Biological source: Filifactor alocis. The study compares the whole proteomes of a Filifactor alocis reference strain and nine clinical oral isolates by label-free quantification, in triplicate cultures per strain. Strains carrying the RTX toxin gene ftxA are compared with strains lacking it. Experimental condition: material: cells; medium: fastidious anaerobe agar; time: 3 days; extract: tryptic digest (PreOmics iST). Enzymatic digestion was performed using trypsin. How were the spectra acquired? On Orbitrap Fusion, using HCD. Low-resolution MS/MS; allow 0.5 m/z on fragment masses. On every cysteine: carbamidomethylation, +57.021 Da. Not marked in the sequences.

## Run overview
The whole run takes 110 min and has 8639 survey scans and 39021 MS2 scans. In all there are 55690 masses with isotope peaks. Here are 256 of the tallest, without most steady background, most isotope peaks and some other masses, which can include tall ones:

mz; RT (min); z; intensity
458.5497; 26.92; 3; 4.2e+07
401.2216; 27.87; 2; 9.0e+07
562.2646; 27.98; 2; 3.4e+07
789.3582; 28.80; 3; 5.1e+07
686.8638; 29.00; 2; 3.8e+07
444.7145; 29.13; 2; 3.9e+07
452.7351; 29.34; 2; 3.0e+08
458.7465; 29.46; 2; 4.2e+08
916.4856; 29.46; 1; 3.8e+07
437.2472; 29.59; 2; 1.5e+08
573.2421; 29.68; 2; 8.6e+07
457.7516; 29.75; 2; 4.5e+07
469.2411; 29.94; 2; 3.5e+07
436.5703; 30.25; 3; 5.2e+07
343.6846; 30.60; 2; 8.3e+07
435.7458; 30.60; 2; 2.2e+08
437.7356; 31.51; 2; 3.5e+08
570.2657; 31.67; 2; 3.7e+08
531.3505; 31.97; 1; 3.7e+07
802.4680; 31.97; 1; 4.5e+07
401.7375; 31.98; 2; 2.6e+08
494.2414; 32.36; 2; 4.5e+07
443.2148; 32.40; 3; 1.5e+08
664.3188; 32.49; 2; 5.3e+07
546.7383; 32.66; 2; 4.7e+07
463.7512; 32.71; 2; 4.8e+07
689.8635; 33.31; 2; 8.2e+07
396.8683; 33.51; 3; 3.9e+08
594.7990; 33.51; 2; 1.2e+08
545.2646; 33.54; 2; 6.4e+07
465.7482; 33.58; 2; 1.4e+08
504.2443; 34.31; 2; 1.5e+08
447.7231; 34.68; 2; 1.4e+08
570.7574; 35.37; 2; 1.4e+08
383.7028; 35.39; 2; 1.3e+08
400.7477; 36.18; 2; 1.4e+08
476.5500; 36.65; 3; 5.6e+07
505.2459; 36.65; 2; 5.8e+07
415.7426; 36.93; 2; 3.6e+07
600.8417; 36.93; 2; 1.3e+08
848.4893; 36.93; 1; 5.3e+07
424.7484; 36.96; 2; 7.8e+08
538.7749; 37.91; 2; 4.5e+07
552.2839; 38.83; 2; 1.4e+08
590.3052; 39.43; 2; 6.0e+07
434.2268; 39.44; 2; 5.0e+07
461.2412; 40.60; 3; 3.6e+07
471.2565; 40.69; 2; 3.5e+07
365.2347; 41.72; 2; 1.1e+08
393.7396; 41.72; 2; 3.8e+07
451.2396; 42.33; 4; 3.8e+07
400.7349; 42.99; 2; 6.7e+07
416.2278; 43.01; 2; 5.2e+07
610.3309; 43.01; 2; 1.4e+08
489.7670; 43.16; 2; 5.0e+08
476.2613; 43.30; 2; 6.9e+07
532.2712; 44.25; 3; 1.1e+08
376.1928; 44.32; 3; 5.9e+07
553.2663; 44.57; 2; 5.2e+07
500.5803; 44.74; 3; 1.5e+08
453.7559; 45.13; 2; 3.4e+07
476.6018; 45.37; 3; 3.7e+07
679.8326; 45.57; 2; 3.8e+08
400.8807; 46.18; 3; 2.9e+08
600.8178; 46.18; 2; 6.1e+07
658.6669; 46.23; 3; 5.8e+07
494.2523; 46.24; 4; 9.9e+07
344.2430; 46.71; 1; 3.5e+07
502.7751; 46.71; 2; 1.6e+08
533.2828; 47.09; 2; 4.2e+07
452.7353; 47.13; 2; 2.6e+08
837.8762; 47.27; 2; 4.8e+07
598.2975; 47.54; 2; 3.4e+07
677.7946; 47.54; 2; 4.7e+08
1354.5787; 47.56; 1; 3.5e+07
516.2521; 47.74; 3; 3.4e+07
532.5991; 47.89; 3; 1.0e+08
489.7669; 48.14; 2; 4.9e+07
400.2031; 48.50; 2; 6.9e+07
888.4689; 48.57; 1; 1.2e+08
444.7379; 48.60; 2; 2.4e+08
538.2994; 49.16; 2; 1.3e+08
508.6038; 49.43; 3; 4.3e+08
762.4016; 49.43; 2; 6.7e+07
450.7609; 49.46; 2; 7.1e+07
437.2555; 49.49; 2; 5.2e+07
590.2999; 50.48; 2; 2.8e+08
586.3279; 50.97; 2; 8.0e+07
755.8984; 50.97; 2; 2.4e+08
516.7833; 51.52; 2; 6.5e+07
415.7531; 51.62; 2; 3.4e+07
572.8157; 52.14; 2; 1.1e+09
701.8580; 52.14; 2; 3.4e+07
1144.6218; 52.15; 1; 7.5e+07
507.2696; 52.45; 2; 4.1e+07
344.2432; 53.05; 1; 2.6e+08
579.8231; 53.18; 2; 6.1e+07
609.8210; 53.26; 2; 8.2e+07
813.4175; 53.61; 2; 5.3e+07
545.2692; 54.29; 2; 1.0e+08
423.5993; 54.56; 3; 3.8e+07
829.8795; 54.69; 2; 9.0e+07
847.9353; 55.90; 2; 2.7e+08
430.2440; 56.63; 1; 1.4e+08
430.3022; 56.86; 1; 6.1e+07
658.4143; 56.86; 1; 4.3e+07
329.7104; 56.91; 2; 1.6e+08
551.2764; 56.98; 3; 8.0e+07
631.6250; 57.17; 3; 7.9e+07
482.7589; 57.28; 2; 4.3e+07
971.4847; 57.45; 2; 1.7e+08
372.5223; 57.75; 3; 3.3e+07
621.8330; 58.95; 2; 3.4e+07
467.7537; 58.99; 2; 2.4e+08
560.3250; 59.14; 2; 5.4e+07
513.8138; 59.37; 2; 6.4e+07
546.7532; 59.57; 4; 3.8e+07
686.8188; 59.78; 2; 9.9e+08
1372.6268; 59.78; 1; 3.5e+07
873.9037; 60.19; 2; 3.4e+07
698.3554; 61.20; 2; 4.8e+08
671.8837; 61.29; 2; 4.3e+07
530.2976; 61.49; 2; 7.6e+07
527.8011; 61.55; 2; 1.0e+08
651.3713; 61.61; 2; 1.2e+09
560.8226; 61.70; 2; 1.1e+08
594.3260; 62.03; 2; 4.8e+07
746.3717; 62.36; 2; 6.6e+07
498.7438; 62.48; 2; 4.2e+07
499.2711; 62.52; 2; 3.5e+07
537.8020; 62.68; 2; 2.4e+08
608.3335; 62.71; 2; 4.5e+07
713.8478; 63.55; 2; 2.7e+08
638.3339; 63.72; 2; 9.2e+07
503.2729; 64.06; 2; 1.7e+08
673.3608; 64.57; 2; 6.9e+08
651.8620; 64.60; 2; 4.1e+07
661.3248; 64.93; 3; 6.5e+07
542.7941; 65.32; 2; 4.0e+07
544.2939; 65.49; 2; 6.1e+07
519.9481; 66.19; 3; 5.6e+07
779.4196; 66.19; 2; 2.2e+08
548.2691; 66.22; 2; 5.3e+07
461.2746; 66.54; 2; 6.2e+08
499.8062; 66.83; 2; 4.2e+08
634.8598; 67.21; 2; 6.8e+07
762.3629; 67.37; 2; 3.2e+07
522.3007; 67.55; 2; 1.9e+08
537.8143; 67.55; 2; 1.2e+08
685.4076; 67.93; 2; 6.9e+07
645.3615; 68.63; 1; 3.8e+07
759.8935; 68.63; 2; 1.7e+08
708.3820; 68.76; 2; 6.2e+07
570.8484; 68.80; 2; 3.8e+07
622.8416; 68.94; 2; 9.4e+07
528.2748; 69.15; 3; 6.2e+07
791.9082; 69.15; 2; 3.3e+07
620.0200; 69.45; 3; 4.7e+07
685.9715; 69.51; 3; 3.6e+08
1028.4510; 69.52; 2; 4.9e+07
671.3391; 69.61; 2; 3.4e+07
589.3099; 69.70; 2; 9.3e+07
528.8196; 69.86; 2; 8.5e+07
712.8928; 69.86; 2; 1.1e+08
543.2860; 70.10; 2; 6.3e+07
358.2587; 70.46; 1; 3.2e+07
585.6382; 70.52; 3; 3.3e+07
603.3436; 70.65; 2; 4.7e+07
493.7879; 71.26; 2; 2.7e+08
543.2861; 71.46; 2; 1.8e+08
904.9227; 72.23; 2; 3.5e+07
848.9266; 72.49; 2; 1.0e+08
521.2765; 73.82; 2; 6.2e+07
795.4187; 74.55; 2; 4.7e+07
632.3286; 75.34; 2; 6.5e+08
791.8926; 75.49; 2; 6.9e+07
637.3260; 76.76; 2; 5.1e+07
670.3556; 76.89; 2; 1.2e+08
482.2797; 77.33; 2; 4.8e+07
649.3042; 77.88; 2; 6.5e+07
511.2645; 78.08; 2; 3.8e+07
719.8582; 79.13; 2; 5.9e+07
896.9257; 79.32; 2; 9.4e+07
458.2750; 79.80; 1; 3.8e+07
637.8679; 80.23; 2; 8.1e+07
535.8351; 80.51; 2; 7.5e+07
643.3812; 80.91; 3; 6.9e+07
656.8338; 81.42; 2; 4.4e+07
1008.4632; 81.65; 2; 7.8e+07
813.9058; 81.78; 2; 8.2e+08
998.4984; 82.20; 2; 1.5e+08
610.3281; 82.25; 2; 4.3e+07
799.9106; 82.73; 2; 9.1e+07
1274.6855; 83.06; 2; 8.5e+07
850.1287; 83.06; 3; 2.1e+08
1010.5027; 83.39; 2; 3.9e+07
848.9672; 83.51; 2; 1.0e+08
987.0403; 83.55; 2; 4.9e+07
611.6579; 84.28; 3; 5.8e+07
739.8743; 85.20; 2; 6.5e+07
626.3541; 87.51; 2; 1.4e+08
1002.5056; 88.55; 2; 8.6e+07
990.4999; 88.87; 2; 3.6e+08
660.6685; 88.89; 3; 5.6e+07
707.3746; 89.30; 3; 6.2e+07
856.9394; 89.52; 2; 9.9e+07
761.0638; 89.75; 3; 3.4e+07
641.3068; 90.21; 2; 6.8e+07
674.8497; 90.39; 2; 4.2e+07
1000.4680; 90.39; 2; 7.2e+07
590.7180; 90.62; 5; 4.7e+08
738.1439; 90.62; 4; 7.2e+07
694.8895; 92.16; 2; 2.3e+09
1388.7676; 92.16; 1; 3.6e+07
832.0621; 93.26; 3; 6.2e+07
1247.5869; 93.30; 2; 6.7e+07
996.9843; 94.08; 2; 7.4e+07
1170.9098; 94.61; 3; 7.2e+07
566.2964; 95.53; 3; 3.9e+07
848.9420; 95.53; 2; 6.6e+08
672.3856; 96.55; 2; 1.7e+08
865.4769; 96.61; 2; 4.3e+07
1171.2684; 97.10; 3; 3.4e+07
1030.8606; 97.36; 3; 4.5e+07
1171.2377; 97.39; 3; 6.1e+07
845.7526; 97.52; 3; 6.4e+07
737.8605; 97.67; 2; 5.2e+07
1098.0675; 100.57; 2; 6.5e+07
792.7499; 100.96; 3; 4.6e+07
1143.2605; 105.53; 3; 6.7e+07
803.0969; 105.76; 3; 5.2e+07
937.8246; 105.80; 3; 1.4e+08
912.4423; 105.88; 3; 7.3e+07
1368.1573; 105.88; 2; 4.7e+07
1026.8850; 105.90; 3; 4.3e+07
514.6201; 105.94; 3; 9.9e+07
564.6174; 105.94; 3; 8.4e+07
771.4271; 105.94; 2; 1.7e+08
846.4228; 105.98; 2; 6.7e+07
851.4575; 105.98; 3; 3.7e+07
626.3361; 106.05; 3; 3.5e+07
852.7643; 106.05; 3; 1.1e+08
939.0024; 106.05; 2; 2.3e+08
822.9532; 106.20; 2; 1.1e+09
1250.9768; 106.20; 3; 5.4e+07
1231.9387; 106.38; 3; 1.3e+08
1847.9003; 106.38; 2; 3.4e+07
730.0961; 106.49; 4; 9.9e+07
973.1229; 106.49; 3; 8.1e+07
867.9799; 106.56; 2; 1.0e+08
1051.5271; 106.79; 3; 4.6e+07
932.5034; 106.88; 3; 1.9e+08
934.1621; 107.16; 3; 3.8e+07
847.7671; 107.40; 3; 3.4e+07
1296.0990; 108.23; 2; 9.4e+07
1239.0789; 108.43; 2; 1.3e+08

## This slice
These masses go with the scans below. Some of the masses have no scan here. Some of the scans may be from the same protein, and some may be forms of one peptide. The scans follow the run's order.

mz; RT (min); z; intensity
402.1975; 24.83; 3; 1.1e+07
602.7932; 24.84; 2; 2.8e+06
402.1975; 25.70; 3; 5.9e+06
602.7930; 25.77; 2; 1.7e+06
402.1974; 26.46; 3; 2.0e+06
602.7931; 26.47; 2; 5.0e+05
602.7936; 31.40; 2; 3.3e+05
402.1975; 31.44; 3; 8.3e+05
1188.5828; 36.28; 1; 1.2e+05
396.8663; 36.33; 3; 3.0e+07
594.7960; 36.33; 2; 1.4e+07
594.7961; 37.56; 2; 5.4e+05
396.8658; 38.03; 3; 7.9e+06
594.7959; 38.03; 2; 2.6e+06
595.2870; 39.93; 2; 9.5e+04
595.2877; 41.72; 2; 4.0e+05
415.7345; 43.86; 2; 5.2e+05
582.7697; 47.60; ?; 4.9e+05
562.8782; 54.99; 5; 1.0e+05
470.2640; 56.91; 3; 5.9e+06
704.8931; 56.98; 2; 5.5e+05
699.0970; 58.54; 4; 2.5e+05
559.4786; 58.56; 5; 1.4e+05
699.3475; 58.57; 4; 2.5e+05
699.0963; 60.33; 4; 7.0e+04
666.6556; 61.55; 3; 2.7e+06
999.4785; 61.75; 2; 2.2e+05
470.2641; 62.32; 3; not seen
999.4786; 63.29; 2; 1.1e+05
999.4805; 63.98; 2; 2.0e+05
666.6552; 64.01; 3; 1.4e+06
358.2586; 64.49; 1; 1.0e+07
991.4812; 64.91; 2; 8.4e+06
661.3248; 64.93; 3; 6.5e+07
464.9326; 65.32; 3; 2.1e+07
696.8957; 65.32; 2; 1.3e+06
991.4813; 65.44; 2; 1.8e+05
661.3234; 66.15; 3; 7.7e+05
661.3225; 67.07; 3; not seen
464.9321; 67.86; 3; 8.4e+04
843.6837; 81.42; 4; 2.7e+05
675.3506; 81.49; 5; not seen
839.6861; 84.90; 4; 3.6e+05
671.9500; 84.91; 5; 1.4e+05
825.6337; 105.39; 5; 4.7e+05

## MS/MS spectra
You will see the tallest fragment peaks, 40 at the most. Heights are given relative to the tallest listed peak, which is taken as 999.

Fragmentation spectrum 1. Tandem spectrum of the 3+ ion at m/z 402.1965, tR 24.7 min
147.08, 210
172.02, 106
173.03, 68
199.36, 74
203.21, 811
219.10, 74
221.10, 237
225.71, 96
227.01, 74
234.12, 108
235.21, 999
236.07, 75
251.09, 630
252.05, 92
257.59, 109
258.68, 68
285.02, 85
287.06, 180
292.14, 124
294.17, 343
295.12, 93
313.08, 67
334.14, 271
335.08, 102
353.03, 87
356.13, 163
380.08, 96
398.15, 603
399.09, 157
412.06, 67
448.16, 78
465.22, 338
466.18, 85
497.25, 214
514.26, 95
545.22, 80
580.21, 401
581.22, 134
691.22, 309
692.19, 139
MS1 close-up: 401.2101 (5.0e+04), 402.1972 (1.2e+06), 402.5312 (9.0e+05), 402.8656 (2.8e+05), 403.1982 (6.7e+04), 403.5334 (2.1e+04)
Peptide call: LHM(+15.99)VQDGNFK, almost certain
Ion assignments: y1 (147.08), b2 (251.09), y2 (294.17), b5 2+ (313.08), b3-H2O (380.08), b3 (398.15), y4-NH3 (448.16), y4 (465.22), y4 isotope (466.18), b4 (497.25), y5 (580.21), y5 isotope (581.22)

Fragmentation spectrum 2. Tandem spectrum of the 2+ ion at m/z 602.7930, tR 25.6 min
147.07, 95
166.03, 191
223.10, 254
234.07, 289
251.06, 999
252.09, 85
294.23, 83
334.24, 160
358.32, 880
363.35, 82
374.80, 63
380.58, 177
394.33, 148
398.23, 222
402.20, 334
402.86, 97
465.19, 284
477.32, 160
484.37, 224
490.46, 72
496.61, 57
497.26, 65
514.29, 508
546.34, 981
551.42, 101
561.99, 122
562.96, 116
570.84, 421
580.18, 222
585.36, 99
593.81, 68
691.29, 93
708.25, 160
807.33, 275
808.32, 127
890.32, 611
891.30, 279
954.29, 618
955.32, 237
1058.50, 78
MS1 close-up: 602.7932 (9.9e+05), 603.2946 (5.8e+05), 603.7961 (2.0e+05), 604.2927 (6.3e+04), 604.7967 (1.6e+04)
The same neutral mass as scan 1, in a different charge state. Shared peaks include scan 1's b2, b3, b4, y1, y2, y4 and y5.
Peptide call: LHM(+15.99)VQDGNFK, almost certain
Ion assignments: y1 (147.07), a2 (223.10), b2-NH3 (234.07), b2 (251.06), y2 (294.23), b3 (398.23), y4 (465.19), b4 (497.26), y9 2+ (546.34), y5 (580.18), prec-H2O 2+ (593.81), y6-NH3 (691.29), y6 (708.25), y7 (807.33), y7 isotope (808.32), y8 (954.29), y8 isotope (955.32), b9 (1058.50)

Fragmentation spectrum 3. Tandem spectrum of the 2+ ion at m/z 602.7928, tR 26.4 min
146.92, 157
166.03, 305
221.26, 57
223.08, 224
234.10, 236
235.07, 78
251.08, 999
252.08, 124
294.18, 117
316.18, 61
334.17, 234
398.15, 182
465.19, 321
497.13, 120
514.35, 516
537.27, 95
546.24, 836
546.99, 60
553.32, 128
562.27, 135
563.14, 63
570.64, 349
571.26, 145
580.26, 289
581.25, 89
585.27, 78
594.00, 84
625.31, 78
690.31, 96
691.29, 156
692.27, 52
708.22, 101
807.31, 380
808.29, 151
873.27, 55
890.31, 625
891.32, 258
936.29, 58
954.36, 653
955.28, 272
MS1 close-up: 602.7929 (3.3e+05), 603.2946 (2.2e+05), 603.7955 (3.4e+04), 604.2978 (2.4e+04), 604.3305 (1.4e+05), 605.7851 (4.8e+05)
The same precursor as scan 2. Recurring here: scan 2's y1, y2, y4, y5, y6, y7, y8 and y9 2+.
Peptide call: LHM(+15.99)VQDGNFK, almost certain
Ion assignments: y1 (146.92), a2 (223.08), b2-NH3 (234.10), b2 (251.08), y2 (294.18), b3 (398.15), y4 (465.19), b4 (497.13), y9-H2O 2+ (537.27), y9 2+ (546.24), y5-H2O (562.27), y5 (580.26), y5 isotope (581.25), prec-H2O 2+ (594.00), b5 (625.31), y6-H2O (690.31), y6-NH3 (691.29), y6-NH3 isotope (692.27), y6 (708.22), y7 (807.31), y7 isotope (808.29), y8-H2O (936.29), y8 (954.36), y8 isotope (955.28)

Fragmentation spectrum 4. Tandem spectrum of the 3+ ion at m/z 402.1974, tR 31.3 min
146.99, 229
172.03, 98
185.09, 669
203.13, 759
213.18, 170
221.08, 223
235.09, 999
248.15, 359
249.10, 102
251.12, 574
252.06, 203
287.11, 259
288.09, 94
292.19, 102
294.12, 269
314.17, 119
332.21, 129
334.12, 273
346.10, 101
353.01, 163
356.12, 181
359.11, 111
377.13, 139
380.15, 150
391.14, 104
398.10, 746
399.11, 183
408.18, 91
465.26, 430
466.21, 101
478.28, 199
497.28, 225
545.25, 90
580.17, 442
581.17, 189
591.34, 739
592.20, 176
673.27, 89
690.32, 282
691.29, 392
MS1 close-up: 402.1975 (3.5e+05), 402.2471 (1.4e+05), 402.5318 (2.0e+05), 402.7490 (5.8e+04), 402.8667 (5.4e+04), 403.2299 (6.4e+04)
The same neutral mass as scan 3, at another charge, but 5 min later. The peaks in common include scan 3's b2, b3, b4, y1, y2, y4 and y5.
Peptide call: LHM(+15.99)VQDGNFK, almost certain
Ion assignments: y1 (146.99), b2 (251.12), y2 (294.12), b3-H2O (380.15), y3-NH3 (391.14), b3 (398.10), y3 (408.18), y4 (465.26), y4 isotope (466.21), b4 (497.28), y5 (580.17), y5 isotope (581.17)

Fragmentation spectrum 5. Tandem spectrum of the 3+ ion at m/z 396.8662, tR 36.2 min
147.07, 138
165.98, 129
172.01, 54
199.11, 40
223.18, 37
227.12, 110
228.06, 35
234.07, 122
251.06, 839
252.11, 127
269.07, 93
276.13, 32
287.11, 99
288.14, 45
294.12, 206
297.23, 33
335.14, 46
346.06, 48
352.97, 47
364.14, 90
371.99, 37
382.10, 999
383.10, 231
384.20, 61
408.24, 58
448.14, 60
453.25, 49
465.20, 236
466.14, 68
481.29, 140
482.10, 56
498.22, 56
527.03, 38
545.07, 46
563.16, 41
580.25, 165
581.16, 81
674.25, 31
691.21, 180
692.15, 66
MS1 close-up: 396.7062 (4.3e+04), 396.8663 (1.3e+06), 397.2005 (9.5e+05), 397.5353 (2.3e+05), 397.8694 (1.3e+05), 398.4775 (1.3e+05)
Against scan 1, this peptide measures about 15.99 Da lighter. Shared peaks include scan 1's b2, y1, y2, y4 and y5. Shifted by that mass: that scan's b3 to 382.10, b4 to 481.29.
Peptide call: LHMVQDGNFK, almost certain
Ion assignments: y1 (147.07), a2 (223.18), b2 (251.06), y2-H2O (276.13), y2 (294.12), b3-H2O (364.14), b3 (382.10), b3 isotope (383.10), y3 (408.24), a4 (453.25), y4 (465.20), y4 isotope (466.14), b4 (481.29), b4 isotope (482.10), y5-NH3 (563.16), y5 (580.25), y5 isotope (581.16)

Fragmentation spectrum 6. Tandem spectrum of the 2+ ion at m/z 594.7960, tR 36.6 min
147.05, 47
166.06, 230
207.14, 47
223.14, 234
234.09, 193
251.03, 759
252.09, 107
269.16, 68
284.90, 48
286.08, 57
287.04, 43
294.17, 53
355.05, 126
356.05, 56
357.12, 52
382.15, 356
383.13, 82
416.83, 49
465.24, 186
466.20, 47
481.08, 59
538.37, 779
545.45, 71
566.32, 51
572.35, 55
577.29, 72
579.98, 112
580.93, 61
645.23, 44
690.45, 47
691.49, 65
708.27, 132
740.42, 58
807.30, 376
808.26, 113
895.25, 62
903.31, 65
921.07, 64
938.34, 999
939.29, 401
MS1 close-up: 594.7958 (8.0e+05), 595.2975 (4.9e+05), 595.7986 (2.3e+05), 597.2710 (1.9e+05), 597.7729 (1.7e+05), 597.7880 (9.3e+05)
Same neutral mass as scan 5, in a different charge state and at about the same time. Recurring here: scan 5's b2, b3, b4, y1, y2, y4 and y5.
Peptide call: LHMVQDGNFK, almost certain
Ion assignments: y1 (147.05), a2 (223.14), b2-NH3 (234.09), b2 (251.03), y2 (294.17), y6 2+ (355.05), b3 (382.15), b3 isotope (383.13), y4 (465.24), y4 isotope (466.20), b4 (481.08), y9 2+ (538.37), y5 (579.98), y6 (708.27), y7 (807.30), y7 isotope (808.26), b8 (895.25), y8 (938.34), y8 isotope (939.29)

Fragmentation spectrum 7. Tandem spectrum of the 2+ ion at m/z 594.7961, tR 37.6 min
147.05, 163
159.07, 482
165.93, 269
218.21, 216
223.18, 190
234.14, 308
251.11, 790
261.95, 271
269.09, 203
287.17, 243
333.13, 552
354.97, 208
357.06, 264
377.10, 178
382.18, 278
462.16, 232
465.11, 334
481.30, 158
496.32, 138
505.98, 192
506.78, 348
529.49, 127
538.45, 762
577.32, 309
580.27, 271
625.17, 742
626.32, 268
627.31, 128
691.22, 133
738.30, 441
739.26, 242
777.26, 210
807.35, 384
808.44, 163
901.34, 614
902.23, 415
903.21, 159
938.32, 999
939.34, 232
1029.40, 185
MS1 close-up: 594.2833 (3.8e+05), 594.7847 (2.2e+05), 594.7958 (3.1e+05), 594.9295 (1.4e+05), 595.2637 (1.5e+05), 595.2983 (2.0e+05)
Same precursor as scan 6. Recurring here: that scan's b4, y1, y4, y5, y6 2+, y7, y8 and y9 2+.
Peptide call: LHMVQDGNFK, almost certain
Ion assignments: y1 (147.05), a2 (223.18), b2 (251.11), y6 2+ (354.97), b3 (382.18), y4 (465.11), b4 (481.30), y9 2+ (538.45), y5 (580.27), y6-NH3 (691.22), y7 (807.35), y7 isotope (808.44), y8 (938.32), y8 isotope (939.34)

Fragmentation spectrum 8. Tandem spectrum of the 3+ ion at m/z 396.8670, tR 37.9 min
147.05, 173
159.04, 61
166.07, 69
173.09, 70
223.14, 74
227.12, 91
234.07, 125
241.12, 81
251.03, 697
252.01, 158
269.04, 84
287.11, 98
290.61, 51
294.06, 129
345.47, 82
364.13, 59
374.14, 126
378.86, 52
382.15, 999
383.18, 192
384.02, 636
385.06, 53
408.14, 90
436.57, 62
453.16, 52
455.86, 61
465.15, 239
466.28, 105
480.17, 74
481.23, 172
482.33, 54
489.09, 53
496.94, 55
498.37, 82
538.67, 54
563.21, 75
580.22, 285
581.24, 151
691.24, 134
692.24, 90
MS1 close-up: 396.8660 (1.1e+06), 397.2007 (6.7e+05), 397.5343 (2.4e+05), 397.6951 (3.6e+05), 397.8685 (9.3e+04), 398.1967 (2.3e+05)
The same neutral mass as scan 7, in a different charge state and at about the same time. The peaks in common include scan 7's b2, b3, b4, y1, y4, y5 and y9 2+.
Peptide call: LHMVQDGNFK, almost certain
Ion assignments: y1 (147.05), a2 (223.14), b4 2+ (241.12), b2 (251.03), y5 2+ (290.61), y2 (294.06), b3-H2O (364.13), b3 (382.15), b3 isotope (383.18), y3 (408.14), a4 (453.16), y4 (465.15), b4 (481.23), b4 isotope (482.33), y9 2+ (538.67), y5-NH3 (563.21), y5 (580.22), y6-NH3 (691.24)

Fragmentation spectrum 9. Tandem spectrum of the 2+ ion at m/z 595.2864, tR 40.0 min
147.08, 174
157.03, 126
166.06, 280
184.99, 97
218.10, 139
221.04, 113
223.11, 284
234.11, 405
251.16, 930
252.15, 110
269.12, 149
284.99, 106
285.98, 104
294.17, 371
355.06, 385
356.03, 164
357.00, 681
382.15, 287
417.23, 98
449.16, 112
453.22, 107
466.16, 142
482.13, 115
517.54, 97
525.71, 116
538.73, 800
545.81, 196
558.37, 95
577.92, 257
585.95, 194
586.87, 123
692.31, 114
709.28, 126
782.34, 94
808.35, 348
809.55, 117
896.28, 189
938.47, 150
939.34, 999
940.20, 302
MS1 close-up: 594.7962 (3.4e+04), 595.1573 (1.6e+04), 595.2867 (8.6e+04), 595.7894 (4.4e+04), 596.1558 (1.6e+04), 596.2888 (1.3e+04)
Compared with scan 8, this peptide measures about 0.98 Da heavier. Recurring here: scan 8's b2, b3, y1, y2 and y9 2+.
Peptide call: LHMVQDGN(+0.98)FK, more likely than not / LHMVQ(+0.98)DGNFK, less likely
Same sequence; the site is what is uncertain.
Ion assignments, taking the likeliest candidate: y1 (147.08), a2 (223.11), b2 (251.16), y2 (294.17), y6 2+ (355.06), b3 (382.15), y4-NH3 (449.16), a4 (453.22), y4 (466.16), y9 2+ (538.73), y6 (709.28), y7 (808.35), y7 isotope (809.55), b8 (896.28), y8 (939.34), y8 isotope (940.20)

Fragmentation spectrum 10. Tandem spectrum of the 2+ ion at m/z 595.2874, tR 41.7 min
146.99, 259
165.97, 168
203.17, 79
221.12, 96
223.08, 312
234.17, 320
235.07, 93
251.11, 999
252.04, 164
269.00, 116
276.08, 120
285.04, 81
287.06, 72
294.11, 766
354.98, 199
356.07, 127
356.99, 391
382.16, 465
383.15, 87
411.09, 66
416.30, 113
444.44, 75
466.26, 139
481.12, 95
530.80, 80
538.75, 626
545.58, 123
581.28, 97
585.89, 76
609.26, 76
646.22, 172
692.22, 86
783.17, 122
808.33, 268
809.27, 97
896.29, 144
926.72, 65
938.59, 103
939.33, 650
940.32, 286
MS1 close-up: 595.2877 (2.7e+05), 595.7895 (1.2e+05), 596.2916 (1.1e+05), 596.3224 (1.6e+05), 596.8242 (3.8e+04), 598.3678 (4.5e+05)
Compared with scan 8, the neutral mass is about 0.98 Da heavier. Recurring here: that scan's b2, b3, b4, y1, y2 and y9 2+.
Peptide call: LHMVQDGN(+0.98)FK, almost certain
Ion assignments: y1 (146.99), a2 (223.08), b2 (251.11), y2-H2O (276.08), y2 (294.11), b3 (382.16), b3 isotope (383.15), y4 (466.26), b4 (481.12), y9 2+ (538.75), y5 (581.28), b5 (609.26), y6-NH3 (692.22), y7 (808.33), y7 isotope (809.27), b8 (896.29), y8 (939.33), y8 isotope (940.32)

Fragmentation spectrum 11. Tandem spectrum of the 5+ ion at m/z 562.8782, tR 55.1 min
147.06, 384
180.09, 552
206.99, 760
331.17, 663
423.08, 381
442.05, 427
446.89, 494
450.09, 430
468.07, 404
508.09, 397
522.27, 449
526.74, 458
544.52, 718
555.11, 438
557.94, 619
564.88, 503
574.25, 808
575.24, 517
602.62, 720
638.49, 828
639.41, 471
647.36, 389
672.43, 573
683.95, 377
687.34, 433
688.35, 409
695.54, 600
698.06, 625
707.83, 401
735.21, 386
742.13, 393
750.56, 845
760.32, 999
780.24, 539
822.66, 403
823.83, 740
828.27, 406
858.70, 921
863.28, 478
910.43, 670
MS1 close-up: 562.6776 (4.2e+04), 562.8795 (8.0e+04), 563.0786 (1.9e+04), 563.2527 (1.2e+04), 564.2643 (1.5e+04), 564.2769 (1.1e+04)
Peptide call: AYGVAGHRHTPEIEQSIEM(+15.99)IGGEPSK isolated at M+1, highly likely
Ion assignments: y1 (147.06), a2 (206.99), y3 (331.17), y6 (574.25), y7 (687.34), b13 2+ (695.54), b14 2+ (760.32), b15 2+ (823.83)

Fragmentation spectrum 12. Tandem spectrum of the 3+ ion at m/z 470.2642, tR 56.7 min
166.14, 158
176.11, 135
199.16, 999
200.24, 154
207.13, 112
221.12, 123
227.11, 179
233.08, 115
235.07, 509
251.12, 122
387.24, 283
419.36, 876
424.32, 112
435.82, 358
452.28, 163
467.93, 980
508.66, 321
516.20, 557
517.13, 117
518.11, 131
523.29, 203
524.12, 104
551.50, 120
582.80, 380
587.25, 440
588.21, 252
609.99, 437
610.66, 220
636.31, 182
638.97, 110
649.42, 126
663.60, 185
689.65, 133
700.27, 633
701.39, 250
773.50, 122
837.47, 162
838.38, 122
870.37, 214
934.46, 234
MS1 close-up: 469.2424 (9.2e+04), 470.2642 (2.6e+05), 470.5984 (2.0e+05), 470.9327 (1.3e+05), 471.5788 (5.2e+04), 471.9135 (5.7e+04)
Peptide call: IIFTPHLAPM(+15.99)PR, almost certain
Ion assignments: a2 (199.16), b2 (227.11), y7 2+ (419.36), y8 2+ (467.93), y4 (516.20), y4 isotope (517.13), y9 2+ (518.11), y5 (587.25), y6 (700.27), y6 isotope (701.39), y7 (837.47), y8 (934.46)

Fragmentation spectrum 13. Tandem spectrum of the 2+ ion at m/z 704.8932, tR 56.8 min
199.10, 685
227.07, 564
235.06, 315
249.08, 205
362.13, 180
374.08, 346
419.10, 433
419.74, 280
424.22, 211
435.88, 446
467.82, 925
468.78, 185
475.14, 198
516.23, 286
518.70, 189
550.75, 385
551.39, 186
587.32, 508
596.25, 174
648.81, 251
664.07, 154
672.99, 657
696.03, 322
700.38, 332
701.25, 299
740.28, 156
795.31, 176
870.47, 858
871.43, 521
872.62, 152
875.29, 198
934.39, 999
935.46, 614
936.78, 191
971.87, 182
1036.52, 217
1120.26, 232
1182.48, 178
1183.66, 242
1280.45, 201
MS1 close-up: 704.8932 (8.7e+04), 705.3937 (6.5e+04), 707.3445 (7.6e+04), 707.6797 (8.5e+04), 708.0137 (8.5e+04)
Same neutral mass as scan 12, in a different charge state and at about the same time. Shared peaks include that scan's b2, y4, y5, y6, y8 and y8 2+.
Peptide call: IIFTPHLAPM(+15.99)PR, almost certain
Ion assignments: a2 (199.10), b2 (227.07), b3 (374.08), y3 (419.10), y8 2+ (467.82), b4 (475.14), y4 (516.23), y9 2+ (518.70), y5 (587.32), prec-H2O 2+ (696.03), y6 (700.38), b8-H2O (875.29), y8 (934.39), y8 isotope (935.46), y10 (1182.48)

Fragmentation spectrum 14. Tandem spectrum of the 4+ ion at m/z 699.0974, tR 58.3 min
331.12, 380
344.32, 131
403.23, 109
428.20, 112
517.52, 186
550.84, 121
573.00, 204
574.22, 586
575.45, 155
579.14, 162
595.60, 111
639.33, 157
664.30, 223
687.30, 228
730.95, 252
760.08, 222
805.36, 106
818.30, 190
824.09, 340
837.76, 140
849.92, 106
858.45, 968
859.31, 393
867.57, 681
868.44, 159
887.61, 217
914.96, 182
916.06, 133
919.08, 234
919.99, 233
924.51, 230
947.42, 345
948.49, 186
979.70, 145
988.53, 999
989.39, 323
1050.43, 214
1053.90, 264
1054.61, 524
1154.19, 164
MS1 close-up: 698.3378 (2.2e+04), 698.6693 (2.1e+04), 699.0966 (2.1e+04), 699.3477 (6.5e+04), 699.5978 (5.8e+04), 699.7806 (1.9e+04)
Peptide call: AYGVAGHRHTPEIEQSIEMIGGEPSK, highly likely
Ion assignments: y3 (331.12), y7 2+ (344.32), y6 (574.22), y7 (687.30), y8 (818.30), b15 2+ or y15 2+ (824.09), b16-H2O 2+ (858.45), b16 2+ (867.57), y9 (947.42), y9 isotope (948.49), b18 2+ (988.53), b10 (1050.43), b19 2+ (1053.90)

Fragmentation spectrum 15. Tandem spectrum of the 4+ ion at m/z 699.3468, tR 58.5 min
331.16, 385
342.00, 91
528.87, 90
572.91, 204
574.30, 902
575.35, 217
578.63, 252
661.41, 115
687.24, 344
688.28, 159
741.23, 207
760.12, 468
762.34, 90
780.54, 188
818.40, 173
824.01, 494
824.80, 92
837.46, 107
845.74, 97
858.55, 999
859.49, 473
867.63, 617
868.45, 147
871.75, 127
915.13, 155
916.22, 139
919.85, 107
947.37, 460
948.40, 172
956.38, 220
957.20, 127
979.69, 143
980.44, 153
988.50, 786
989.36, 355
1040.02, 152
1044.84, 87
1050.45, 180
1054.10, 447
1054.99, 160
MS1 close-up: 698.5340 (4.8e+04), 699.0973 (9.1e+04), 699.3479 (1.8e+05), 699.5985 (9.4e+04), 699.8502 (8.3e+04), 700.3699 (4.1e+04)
Peptide call: AYGVAGHRHTPEIEQSIEMIGGEPSK isolated at M+1, highly likely
Ion assignments: y3 (331.16), b16 3+ (578.63), y18 3+ (661.41), y7 (687.24), y7 isotope (688.28), b14 2+ (760.12), y8 (818.40), y15 2+ or b15 2+ (824.01), b16-H2O 2+ (858.55), b16 2+ (867.63), b17-H2O 2+ (915.13), y9 (947.37), y9 isotope (948.40), b18 2+ (988.50), b10 (1050.45), b19 2+ (1054.10)

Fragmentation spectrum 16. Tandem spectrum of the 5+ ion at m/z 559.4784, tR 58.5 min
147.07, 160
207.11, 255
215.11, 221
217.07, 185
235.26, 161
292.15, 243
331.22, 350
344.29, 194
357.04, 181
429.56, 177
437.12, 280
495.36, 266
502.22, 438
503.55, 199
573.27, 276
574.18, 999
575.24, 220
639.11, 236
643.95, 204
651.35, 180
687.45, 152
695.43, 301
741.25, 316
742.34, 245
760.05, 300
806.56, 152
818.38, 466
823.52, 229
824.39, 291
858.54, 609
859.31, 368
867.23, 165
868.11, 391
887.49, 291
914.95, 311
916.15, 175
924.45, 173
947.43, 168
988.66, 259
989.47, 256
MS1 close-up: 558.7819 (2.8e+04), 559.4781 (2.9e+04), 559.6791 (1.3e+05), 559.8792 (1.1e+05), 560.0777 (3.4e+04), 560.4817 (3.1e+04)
Same neutral mass as scan 14, in a different charge state and at about the same time. The peaks in common include that scan's b16 2+, b18 2+, y3, y6, y7, y7 2+, y8 and y9.
Peptide call: AYGVAGHRHTPEIEQSIEMIGGEPSK, almost certain
Ion assignments: y1 (147.07), a2 (207.11), b2-H2O or y2-NH3 (217.07), b2 (235.26), b3 (292.15), y3 (331.22), y7 2+ (344.29), y6 (574.18), y6 isotope (575.24), b12 2+ (639.11), y7 (687.45), b13 2+ (695.43), b14 2+ or b21 3+ (760.05), y8 (818.38), y15 2+ or b15 2+ (824.39), b16-H2O 2+ (858.54), b16 2+ (867.23), b17-H2O 2+ (914.95), b17 2+ (924.45), y9 (947.43), b18 2+ (988.66)

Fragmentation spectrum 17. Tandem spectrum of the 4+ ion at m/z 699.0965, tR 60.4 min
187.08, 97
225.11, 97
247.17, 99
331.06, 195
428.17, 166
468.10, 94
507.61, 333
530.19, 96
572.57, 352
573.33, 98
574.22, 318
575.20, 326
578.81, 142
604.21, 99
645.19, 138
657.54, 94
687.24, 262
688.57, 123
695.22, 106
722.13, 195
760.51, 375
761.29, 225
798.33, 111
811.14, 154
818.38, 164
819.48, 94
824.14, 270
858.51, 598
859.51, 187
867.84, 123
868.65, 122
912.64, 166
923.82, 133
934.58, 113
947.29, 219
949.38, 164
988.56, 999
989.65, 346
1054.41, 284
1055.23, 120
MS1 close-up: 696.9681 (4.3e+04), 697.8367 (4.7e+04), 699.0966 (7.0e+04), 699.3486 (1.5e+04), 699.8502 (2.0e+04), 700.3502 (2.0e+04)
The same neutral mass as scan 16, at another charge, but 2 min later. The peaks in common include scan 16's b13 2+, b18 2+, y3, y6, y7, y8 and y9.
Peptide call: AYGVAGHRHTPEIEQSIEMIGGEPSK, highly likely
Ion assignments: y3 (331.06), y6 (574.22), b16 3+ (578.81), y7 (687.24), b13 2+ (695.22), y8 (818.38), y8 isotope (819.48), y15 2+ or b15 2+ (824.14), b16-H2O 2+ (858.51), b16 2+ (867.84), b17 2+ (923.82), y9 (947.29), b9 (949.38), b18 2+ (988.56), b19 2+ (1054.41)

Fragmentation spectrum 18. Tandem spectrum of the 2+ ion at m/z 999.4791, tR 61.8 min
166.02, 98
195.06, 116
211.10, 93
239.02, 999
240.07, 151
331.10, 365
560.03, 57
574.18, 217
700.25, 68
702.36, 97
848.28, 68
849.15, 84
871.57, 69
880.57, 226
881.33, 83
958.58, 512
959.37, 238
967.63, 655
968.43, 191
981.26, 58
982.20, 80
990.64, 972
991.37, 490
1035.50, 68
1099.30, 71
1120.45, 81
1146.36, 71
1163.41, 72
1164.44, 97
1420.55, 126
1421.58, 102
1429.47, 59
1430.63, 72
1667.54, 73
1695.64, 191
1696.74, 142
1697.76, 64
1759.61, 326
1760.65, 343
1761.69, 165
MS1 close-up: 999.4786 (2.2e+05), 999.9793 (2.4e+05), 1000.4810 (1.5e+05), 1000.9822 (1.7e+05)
Peptide call: HTPEIEQSIEM(+15.99)IGGEPSK, highly likely
Ion assignments: a2 (211.10), b2 (239.02), y3 (331.10), y6 (574.18), y16-H2O 2+ (871.57), y16 2+ (880.57), prec-H2O 2+ (990.64), prec-NH3 2+ (991.37), b9 (1035.50), y11 (1163.41), b10 (1164.44), y13 (1420.55), y13 isotope (1421.58), b15 (1667.54), y16 (1759.61), y16 isotope (1760.65)

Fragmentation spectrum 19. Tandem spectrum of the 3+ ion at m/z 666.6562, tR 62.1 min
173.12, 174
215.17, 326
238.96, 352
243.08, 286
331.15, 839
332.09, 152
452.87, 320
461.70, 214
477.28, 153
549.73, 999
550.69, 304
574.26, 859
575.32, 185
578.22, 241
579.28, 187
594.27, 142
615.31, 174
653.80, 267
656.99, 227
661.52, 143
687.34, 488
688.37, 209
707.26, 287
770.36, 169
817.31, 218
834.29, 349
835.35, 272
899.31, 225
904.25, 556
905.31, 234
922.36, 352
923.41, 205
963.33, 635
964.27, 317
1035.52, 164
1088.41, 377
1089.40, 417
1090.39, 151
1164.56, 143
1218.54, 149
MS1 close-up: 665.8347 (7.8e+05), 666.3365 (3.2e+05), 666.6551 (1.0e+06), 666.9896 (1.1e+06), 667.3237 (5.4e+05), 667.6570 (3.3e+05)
The same neutral mass as scan 18, at another charge and at about the same time. Shared peaks include that scan's b2, b9, b10, y3 and y6.
Peptide call: HTPEIEQSIEM(+15.99)IGGEPSK, almost certain
Ion assignments: b2 (238.96), y3 (331.15), b8 2+ (461.70), y6 (574.26), y6 isotope (575.32), b5 (578.22), y7 (687.34), y7 isotope (688.37), b6 (707.26), b14 2+ (770.36), b7-H2O or y8-NH3 (817.31), y8 or b15 2+ (834.29), b8 (922.36), b8 isotope (923.41), y9 (963.33), y9 isotope (964.27), b9 (1035.52), b10 (1164.56)

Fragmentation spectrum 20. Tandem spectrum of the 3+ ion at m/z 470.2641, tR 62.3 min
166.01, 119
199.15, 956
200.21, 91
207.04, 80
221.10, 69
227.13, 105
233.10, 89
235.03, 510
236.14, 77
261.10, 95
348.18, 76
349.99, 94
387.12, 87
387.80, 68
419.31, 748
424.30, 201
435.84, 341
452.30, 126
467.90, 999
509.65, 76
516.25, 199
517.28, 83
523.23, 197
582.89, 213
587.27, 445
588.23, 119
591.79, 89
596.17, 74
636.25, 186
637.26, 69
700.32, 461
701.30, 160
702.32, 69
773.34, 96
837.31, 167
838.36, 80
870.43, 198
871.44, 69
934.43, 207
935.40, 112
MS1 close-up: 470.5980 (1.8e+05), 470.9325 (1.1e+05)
Same precursor as scan 12, but 6 min later. The peaks in common include that scan's b2, y4, y5, y6, y7, y8 and y8 2+.
Peptide call: IIFTPHLAPM(+15.99)PR, almost certain
Ion assignments: a2 (199.15), b2 (227.13), y7 2+ or y3 (419.31), y8 2+ (467.90), y4 (516.25), y4 isotope (517.28), y10-H2O 2+ (582.89), y5 (587.27), y5 isotope (588.23), y10 2+ (591.79), y6 (700.32), y6 isotope (701.30), y7 (837.31), y7 isotope (838.36), y8 (934.43), y8 isotope (935.40)

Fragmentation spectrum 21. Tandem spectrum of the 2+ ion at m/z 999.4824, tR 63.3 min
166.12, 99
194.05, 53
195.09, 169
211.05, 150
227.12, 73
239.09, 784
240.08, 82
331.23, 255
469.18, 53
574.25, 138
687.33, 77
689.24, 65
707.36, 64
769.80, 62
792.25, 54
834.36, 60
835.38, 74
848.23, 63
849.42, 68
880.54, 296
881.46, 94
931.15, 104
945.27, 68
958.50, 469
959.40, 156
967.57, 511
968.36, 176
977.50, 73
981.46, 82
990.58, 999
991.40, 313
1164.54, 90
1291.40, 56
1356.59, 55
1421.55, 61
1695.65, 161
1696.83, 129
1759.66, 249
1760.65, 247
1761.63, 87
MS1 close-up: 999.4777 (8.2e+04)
Same neutral mass as scan 19, in a different charge state. The peaks in common include scan 19's b2, b6, b10, y3, y6 and y7.
Peptide call: HTPEIEQSIEM(+15.99)IGGEPSK, almost certain
Ion assignments: a2 (211.05), b2 (239.09), y3 (331.23), y6 (574.25), y7 (687.33), b6-H2O (689.24), b6 (707.36), b14 2+ (769.80), y8 (834.36), b7 (835.38), y16 2+ (880.54), y17 2+ (931.15), y9-H2O (945.27), prec-H2O 2+ (990.58), b10 (1164.54), y16 (1759.66), y16 isotope (1760.65)

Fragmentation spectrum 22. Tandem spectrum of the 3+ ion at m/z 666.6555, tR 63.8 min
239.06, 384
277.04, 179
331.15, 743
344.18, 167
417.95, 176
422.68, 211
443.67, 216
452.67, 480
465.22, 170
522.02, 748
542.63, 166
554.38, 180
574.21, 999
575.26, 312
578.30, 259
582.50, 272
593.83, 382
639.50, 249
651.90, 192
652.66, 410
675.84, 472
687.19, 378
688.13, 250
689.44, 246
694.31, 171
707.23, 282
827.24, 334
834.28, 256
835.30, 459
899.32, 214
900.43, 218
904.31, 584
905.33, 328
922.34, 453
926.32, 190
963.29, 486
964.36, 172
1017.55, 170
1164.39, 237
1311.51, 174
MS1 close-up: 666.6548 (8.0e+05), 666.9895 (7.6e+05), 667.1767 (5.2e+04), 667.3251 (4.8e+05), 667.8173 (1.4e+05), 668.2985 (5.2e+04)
Same neutral mass as scan 18, at another charge, but 2 min later. Shared peaks include that scan's b2, b10, y3 and y6.
Peptide call: HTPEIEQSIEM(+15.99)IGGEPSK, almost certain
Ion assignments: b2 (239.06), y3 (331.15), y7 2+ (344.18), y8 2+ or b7 2+ (417.95), b4 (465.22), y6 (574.21), y6 isotope (575.26), b5 (578.30), y11 2+ or b10 2+ (582.50), y7 (687.19), b6 (707.23), y8 (834.28), b7 (835.30), b8-H2O (904.31), b8-H2O isotope (905.33), b8 (922.34), b17 2+ (926.32), y9 (963.29), y9 isotope (964.36), b10 (1164.39), b11 (1311.51)

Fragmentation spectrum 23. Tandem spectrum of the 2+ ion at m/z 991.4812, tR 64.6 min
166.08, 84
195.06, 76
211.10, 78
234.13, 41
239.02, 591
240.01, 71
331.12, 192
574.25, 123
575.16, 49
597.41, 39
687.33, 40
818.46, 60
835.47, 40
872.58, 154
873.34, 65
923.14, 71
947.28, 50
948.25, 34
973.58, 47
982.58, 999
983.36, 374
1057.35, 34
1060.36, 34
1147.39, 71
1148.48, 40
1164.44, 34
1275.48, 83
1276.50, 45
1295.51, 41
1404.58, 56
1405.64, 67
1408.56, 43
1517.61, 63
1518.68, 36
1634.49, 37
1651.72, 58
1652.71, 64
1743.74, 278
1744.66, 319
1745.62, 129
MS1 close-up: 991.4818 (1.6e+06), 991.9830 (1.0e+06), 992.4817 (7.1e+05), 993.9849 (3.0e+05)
Against scan 18, this peptide measures about 16.00 Da lighter. Shared peaks include that scan's b2, b10, y3 and y6. Shifted by that mass, divided by the ion's charge: scan 18's b15 to 1651.72, y13 to 1404.58, y16 to 1743.74, y16 2+ to 872.58.
Peptide call: HTPEIEQSIEMIGGEPSK, almost certain
Ion assignments: a2 (211.10), y2 (234.13), b2 (239.02), y3 (331.12), y6 (574.25), y6 isotope (575.16), y7 (687.33), b7 (835.47), y16 2+ (872.58), y17 2+ (923.14), y9 (947.28), y9 isotope (948.25), prec-H2O 2+ (982.58), y10 (1060.36), b10 (1164.44), y12 (1275.48), y12 isotope (1276.50), b11 (1295.51), y13 (1404.58), b12 (1408.56), y14 (1517.61), y14 isotope (1518.68), b15 (1651.72), b15 isotope (1652.71), y16 (1743.74), y16 isotope (1744.66)

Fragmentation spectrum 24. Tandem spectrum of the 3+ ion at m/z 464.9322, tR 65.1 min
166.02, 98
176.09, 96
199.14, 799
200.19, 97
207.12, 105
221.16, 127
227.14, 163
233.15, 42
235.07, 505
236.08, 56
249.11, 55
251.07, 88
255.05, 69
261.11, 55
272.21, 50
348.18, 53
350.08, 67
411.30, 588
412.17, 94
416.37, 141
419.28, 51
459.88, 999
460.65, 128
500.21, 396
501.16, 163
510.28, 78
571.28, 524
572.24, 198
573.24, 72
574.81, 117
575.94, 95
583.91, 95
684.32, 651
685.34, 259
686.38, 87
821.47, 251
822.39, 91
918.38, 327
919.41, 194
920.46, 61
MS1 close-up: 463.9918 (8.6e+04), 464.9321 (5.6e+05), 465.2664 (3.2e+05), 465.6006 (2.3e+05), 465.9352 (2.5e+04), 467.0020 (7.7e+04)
Relative to scan 20, the neutral mass is about 16.00 Da lighter. Recurring here: scan 20's b2. Moved by the same mass: scan 20's y4 to 500.21, y5 to 571.28, y6 to 684.32, y7 to 821.47, y8 to 918.38.
Peptide call: IIFTPHLAPMPR, almost certain
Ion assignments: a2 (199.14), b2 (227.14), y4 2+ (251.07), y2-NH3 (255.05), y2 (272.21), y7 2+ (411.30), y8 2+ (459.88), y4 (500.21), y4 isotope (501.16), y9 2+ (510.28), y5 (571.28), y10-H2O 2+ (574.81), y10 2+ (583.91), y6 (684.32), y6 isotope (685.34), y7 (821.47), y8 (918.38), y8 isotope (919.41)

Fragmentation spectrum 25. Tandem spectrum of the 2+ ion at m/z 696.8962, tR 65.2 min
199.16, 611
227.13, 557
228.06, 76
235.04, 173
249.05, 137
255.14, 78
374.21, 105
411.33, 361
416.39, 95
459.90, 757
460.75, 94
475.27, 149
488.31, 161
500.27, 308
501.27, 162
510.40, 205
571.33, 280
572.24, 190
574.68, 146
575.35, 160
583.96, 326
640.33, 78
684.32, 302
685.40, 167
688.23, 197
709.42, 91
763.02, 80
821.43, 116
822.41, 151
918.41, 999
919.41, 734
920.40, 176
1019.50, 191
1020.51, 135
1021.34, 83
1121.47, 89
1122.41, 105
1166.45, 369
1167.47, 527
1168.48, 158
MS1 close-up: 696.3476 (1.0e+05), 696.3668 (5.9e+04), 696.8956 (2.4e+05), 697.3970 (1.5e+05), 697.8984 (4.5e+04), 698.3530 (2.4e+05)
Same neutral mass as scan 24, at another charge and at about the same time. The peaks in common include scan 24's y5, y6, y7, y7 2+, y8, y8 2+, y9 2+ and y10 2+.
Peptide call: IIFTPHLAPMPR, almost certain
Ion assignments: a2 (199.16), b2 (227.13), y2-NH3 (255.14), b3 (374.21), y7 2+ (411.33), y8 2+ (459.90), b4 (475.27), y4 (500.27), y9 2+ (510.40), y5 (571.33), b5 (572.24), y10 2+ (583.96), y11 2+ (640.33), y6 (684.32), y6 isotope (685.40), b6 (709.42), y7 (821.43), b7 (822.41), y8 (918.41), y8 isotope (919.41), y9 (1019.50), y9 isotope (1020.51), b10 (1121.47), y10 (1166.45)

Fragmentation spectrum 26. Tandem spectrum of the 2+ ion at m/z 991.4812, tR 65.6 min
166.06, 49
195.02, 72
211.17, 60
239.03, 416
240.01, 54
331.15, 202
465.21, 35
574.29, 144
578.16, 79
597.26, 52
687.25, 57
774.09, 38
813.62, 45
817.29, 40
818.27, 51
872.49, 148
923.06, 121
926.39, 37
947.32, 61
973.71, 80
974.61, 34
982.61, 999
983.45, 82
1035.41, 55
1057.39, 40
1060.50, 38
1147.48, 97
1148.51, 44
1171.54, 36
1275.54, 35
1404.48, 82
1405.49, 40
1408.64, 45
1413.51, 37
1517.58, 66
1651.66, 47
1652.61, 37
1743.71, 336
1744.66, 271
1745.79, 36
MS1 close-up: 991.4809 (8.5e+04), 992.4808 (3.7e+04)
The same precursor as scan 23. The peaks in common include scan 23's y9, y10, y12, y13, y14, y16, y16 2+ and y17 2+.
Peptide call: HTPEIEQSIEMIGGEPSK, almost certain
Ion assignments: b2 (239.03), y3 (331.15), y6 or y11 2+ (574.29), b5 (578.16), y7 (687.25), b7-H2O (817.29), y16 2+ (872.49), y17 2+ (923.06), y9 (947.32), prec-H2O 2+ (982.61), b9 (1035.41), y10 (1060.50), y11 (1147.48), y11 isotope (1148.51), y12 (1275.54), y13 (1404.48), y13 isotope (1405.49), b12 (1408.64), y14 (1517.58), b15 (1651.66), b15 isotope (1652.61), y16 (1743.71), y16 isotope (1744.66)

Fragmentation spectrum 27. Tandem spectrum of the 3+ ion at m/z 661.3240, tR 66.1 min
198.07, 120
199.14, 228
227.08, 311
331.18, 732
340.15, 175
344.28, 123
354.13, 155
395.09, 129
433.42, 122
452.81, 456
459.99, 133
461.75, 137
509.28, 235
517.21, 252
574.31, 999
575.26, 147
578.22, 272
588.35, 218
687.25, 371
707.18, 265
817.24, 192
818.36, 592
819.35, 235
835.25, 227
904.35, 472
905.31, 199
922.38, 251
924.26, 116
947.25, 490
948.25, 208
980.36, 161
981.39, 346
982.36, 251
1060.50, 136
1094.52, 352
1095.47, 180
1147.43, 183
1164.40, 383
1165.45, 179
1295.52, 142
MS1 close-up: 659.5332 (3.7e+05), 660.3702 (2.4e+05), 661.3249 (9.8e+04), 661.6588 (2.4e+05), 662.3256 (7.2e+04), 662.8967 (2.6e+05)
The same neutral mass as scan 23, at another charge. Shared peaks include that scan's b7, b10, b11, y3, y7, y9 and y10.
Peptide call: HTPEIEQSIEMIGGEPSK, almost certain
Ion assignments: y3 (331.18), y7 2+ (344.28), b6 2+ (354.13), b8 2+ (461.75), b9-H2O 2+ (509.28), y5 (517.21), y11 2+ or y6 (574.31), b5 (578.22), y7 (687.25), b6 (707.18), b7-H2O or b15-H2O 2+ (817.24), y8 (818.36), y8 isotope (819.35), b7 (835.25), b8-H2O (904.35), b8 (922.38), y9 (947.25), y9 isotope (948.25), y10 (1060.50), y11 (1147.43), b10 (1164.40), b10 isotope (1165.45), b11 (1295.52)

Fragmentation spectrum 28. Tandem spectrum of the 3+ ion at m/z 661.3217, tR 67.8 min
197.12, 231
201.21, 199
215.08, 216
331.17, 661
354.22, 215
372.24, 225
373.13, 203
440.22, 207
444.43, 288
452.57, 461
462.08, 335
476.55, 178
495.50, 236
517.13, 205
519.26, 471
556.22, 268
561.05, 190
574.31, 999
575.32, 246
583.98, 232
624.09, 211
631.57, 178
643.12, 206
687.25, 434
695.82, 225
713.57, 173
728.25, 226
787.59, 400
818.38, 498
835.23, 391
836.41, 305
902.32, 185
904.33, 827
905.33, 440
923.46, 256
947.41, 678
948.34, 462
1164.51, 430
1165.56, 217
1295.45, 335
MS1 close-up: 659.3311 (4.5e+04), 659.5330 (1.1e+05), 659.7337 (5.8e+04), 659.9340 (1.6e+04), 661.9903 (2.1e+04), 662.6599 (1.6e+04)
The same neutral mass as scan 23, in a different charge state, but 3 min later. Shared peaks include scan 23's b7, b10, b11, y3, y7 and y9.
Peptide call: HTPEIEQSIEMIGGEPSK, almost certain
Ion assignments: y3 (331.17), b6 2+ (354.22), b8 2+ (462.08), y5 (517.13), y6-H2O (556.22), y6 or y11 2+ (574.31), y7 (687.25), b12-H2O 2+ (695.82), y8 (818.38), b7 (835.23), b8-H2O (904.33), b8-H2O isotope (905.33), y9 (947.41), y9 isotope (948.34), b10 (1164.51), b10 isotope (1165.56), b11 (1295.45)

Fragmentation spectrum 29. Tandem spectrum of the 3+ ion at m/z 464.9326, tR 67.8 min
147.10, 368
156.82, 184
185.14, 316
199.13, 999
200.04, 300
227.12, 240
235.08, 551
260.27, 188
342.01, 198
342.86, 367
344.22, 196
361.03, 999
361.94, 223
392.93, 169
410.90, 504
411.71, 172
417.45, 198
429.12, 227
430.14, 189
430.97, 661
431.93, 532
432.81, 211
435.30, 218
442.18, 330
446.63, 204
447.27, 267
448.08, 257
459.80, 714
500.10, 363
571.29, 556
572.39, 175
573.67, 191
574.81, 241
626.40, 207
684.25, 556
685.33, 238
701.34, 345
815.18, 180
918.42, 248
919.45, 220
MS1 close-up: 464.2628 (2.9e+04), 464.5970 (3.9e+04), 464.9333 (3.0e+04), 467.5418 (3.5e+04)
The same precursor as scan 24, but 3 min later. Recurring here: scan 24's b2, y4, y5, y6, y8 and y8 2+.
Peptide call: IIFTPHLAPMPR, almost certain
Ion assignments: a2 (199.13), b2 (227.12), y6 2+ (342.86), b8 2+ or a4 (447.27), y8 2+ (459.80), y4 (500.10), y5 (571.29), y10-H2O 2+ (574.81), y6 (684.25), y6 isotope (685.33), y8 (918.42)

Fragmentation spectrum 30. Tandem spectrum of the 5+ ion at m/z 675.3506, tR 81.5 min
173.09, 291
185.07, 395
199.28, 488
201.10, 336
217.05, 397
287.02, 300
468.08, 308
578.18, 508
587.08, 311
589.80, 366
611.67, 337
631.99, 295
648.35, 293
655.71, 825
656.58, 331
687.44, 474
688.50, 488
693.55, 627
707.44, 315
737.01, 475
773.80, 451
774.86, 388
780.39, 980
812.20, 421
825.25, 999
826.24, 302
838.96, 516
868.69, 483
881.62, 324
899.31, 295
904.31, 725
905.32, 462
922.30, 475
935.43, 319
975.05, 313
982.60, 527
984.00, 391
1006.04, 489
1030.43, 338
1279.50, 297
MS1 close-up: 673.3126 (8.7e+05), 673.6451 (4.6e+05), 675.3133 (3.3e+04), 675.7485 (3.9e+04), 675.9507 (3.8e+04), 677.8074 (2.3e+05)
Peptide call: HTPEIEQSIEMIGGEPSKIIFTPHLAPM(+15.99)PR isolated at M+1, highly likely
Ion assignments: b5 (578.18), y5 (587.08), b11 2+ or y11 2+ (648.35), y18 3+ or b18 3+ (655.71), b6 (707.44), y20 3+ (737.01), b8 (922.30), y18 2+ or b18 2+ (982.60)

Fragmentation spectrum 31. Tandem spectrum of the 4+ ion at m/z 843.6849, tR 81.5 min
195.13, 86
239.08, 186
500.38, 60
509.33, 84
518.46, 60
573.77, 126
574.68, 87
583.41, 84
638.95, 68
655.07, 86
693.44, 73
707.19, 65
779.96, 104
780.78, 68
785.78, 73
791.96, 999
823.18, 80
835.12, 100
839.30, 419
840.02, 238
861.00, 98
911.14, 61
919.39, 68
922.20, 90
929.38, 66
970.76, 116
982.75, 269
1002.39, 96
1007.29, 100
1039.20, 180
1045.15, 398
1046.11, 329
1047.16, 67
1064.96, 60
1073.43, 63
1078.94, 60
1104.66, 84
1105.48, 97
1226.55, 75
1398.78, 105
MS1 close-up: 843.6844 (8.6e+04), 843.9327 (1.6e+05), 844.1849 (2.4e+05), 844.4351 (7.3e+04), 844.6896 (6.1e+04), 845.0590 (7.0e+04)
Against scan 21, the neutral mass is about 1373.76 Da heavier. Recurring here: scan 21's b2, b6 and b7.
Peptide call: HTPEIEQSIEMIGGEPSKIIFTPHLAPM(+15.99)PR, highly likely
Ion assignments: b2 (239.08), b9-H2O 2+ or y9-H2O 2+ (509.33), b6 (707.19), y21 3+ or b21 3+ (779.96), b7 (835.12), prec-H2O 4+ (839.30), y15 2+ (861.00), b8 (922.20), y18 2+ or b18 2+ (982.75), a9 or y27-NH3 3+ (1007.29), y19 2+ or b19 2+ (1039.20), y28 3+ (1045.15), y29 3+ (1078.94), y20 2+ (1104.66)

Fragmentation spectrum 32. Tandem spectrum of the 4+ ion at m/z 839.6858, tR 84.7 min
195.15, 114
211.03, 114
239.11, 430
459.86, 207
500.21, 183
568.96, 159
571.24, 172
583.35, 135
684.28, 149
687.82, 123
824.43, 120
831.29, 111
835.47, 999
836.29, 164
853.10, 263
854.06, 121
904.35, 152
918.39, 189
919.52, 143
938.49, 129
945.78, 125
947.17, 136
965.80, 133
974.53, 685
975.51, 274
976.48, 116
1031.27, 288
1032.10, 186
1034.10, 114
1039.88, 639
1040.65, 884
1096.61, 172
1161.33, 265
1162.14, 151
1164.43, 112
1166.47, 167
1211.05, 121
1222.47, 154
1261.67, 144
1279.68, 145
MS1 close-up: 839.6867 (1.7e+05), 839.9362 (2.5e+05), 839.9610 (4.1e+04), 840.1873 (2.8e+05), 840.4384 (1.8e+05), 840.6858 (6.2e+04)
Compared with scan 31, this peptide measures about 16.00 Da lighter. The peaks in common include that scan's b2. Shifted by that mass, divided by the ion's charge: scan 31's y15 2+ to 853.10, y20 2+ to 1096.61, y28 3+ to 1039.88.
Peptide call: HTPEIEQSIEMIGGEPSKIIFTPHLAPMPR, highly likely
Ion assignments: a2 (211.03), b2 (239.11), y8 2+ (459.86), y4 (500.21), y15 3+ (568.96), y5 (571.24), y6 (684.28), y15 2+ (853.10), b8-H2O (904.35), y8 or b17 2+ (918.39), y17 2+ (945.78), y18 2+ (974.53), y19 2+ (1031.27), y28 3+ (1039.88), y20 2+ (1096.61), y21 2+ (1161.33), b10 (1164.43), y10 (1166.47), b22-NH3 2+ or b22-H2O 2+ (1211.05), y11 (1279.68)

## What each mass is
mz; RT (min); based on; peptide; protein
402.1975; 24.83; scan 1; LHM(+15.99)VQDGNFK; argC
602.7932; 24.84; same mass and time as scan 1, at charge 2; LHM(+15.99)VQDGNFK; argC
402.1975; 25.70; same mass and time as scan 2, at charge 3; LHM(+15.99)VQDGNFK; argC
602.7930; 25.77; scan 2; LHM(+15.99)VQDGNFK; argC
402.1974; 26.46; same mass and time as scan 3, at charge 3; LHM(+15.99)VQDGNFK; argC
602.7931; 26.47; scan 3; LHM(+15.99)VQDGNFK; argC
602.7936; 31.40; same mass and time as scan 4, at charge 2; LHM(+15.99)VQDGNFK; argC
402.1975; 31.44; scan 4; LHM(+15.99)VQDGNFK; argC
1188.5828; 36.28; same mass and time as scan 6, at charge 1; LHMVQDGNFK; argC
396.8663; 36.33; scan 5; LHMVQDGNFK; argC
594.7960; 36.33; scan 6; LHMVQDGNFK; argC
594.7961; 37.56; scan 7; LHMVQDGNFK; argC
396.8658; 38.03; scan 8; LHMVQDGNFK; argC
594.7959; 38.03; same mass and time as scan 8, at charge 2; LHMVQDGNFK; argC
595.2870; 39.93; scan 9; LHMVQDGN(+0.98)FK (site uncertain); argC
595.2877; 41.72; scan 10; LHMVQDGN(+0.98)FK; argC
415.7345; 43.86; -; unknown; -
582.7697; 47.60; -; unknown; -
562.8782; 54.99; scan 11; AYGVAGHRHTPEIEQSIEM(+15.99)IGGEPSK isolated at M+1; argC
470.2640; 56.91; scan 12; IIFTPHLAPM(+15.99)PR; argC
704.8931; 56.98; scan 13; IIFTPHLAPM(+15.99)PR; argC
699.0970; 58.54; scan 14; AYGVAGHRHTPEIEQSIEMIGGEPSK; argC
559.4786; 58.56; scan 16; AYGVAGHRHTPEIEQSIEMIGGEPSK; argC
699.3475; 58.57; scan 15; AYGVAGHRHTPEIEQSIEMIGGEPSK isolated at M+1; argC
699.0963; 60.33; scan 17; AYGVAGHRHTPEIEQSIEMIGGEPSK; argC
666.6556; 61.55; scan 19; HTPEIEQSIEM(+15.99)IGGEPSK; argC
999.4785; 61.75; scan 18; HTPEIEQSIEM(+15.99)IGGEPSK; argC
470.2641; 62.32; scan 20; IIFTPHLAPM(+15.99)PR; argC
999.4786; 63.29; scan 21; HTPEIEQSIEM(+15.99)IGGEPSK; argC
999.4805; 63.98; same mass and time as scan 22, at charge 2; HTPEIEQSIEM(+15.99)IGGEPSK; argC
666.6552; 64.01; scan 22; HTPEIEQSIEM(+15.99)IGGEPSK; argC
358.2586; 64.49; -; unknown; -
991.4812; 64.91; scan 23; HTPEIEQSIEMIGGEPSK; argC
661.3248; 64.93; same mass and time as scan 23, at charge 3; HTPEIEQSIEMIGGEPSK; argC
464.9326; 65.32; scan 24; IIFTPHLAPMPR; argC
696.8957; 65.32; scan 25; IIFTPHLAPMPR; argC
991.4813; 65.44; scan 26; HTPEIEQSIEMIGGEPSK; argC
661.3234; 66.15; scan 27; HTPEIEQSIEMIGGEPSK; argC
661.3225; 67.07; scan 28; HTPEIEQSIEMIGGEPSK; argC
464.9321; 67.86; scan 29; IIFTPHLAPMPR; argC
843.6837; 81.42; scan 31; HTPEIEQSIEMIGGEPSKIIFTPHLAPM(+15.99)PR; argC
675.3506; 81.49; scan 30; HTPEIEQSIEMIGGEPSKIIFTPHLAPM(+15.99)PR isolated at M+1; argC
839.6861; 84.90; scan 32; HTPEIEQSIEMIGGEPSKIIFTPHLAPMPR; argC
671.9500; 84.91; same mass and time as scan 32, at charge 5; HTPEIEQSIEMIGGEPSKIIFTPHLAPMPR; argC
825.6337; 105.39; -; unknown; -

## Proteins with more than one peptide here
- Scans 1, 2, 3, 4, 5, 6, 7, 8, 9, 10, 11, 12, 13, 14, 15, 16, 17, 18, 19, 20, 21, 22, 23, 24, 25, 26, 27, 28, 29, 30, 31 and 32: 5 peptides of N-acetyl-gamma-glutamyl-phosphate reductase (argC, D6GTX7). These scans cover residues 196-243 of its 349 residues.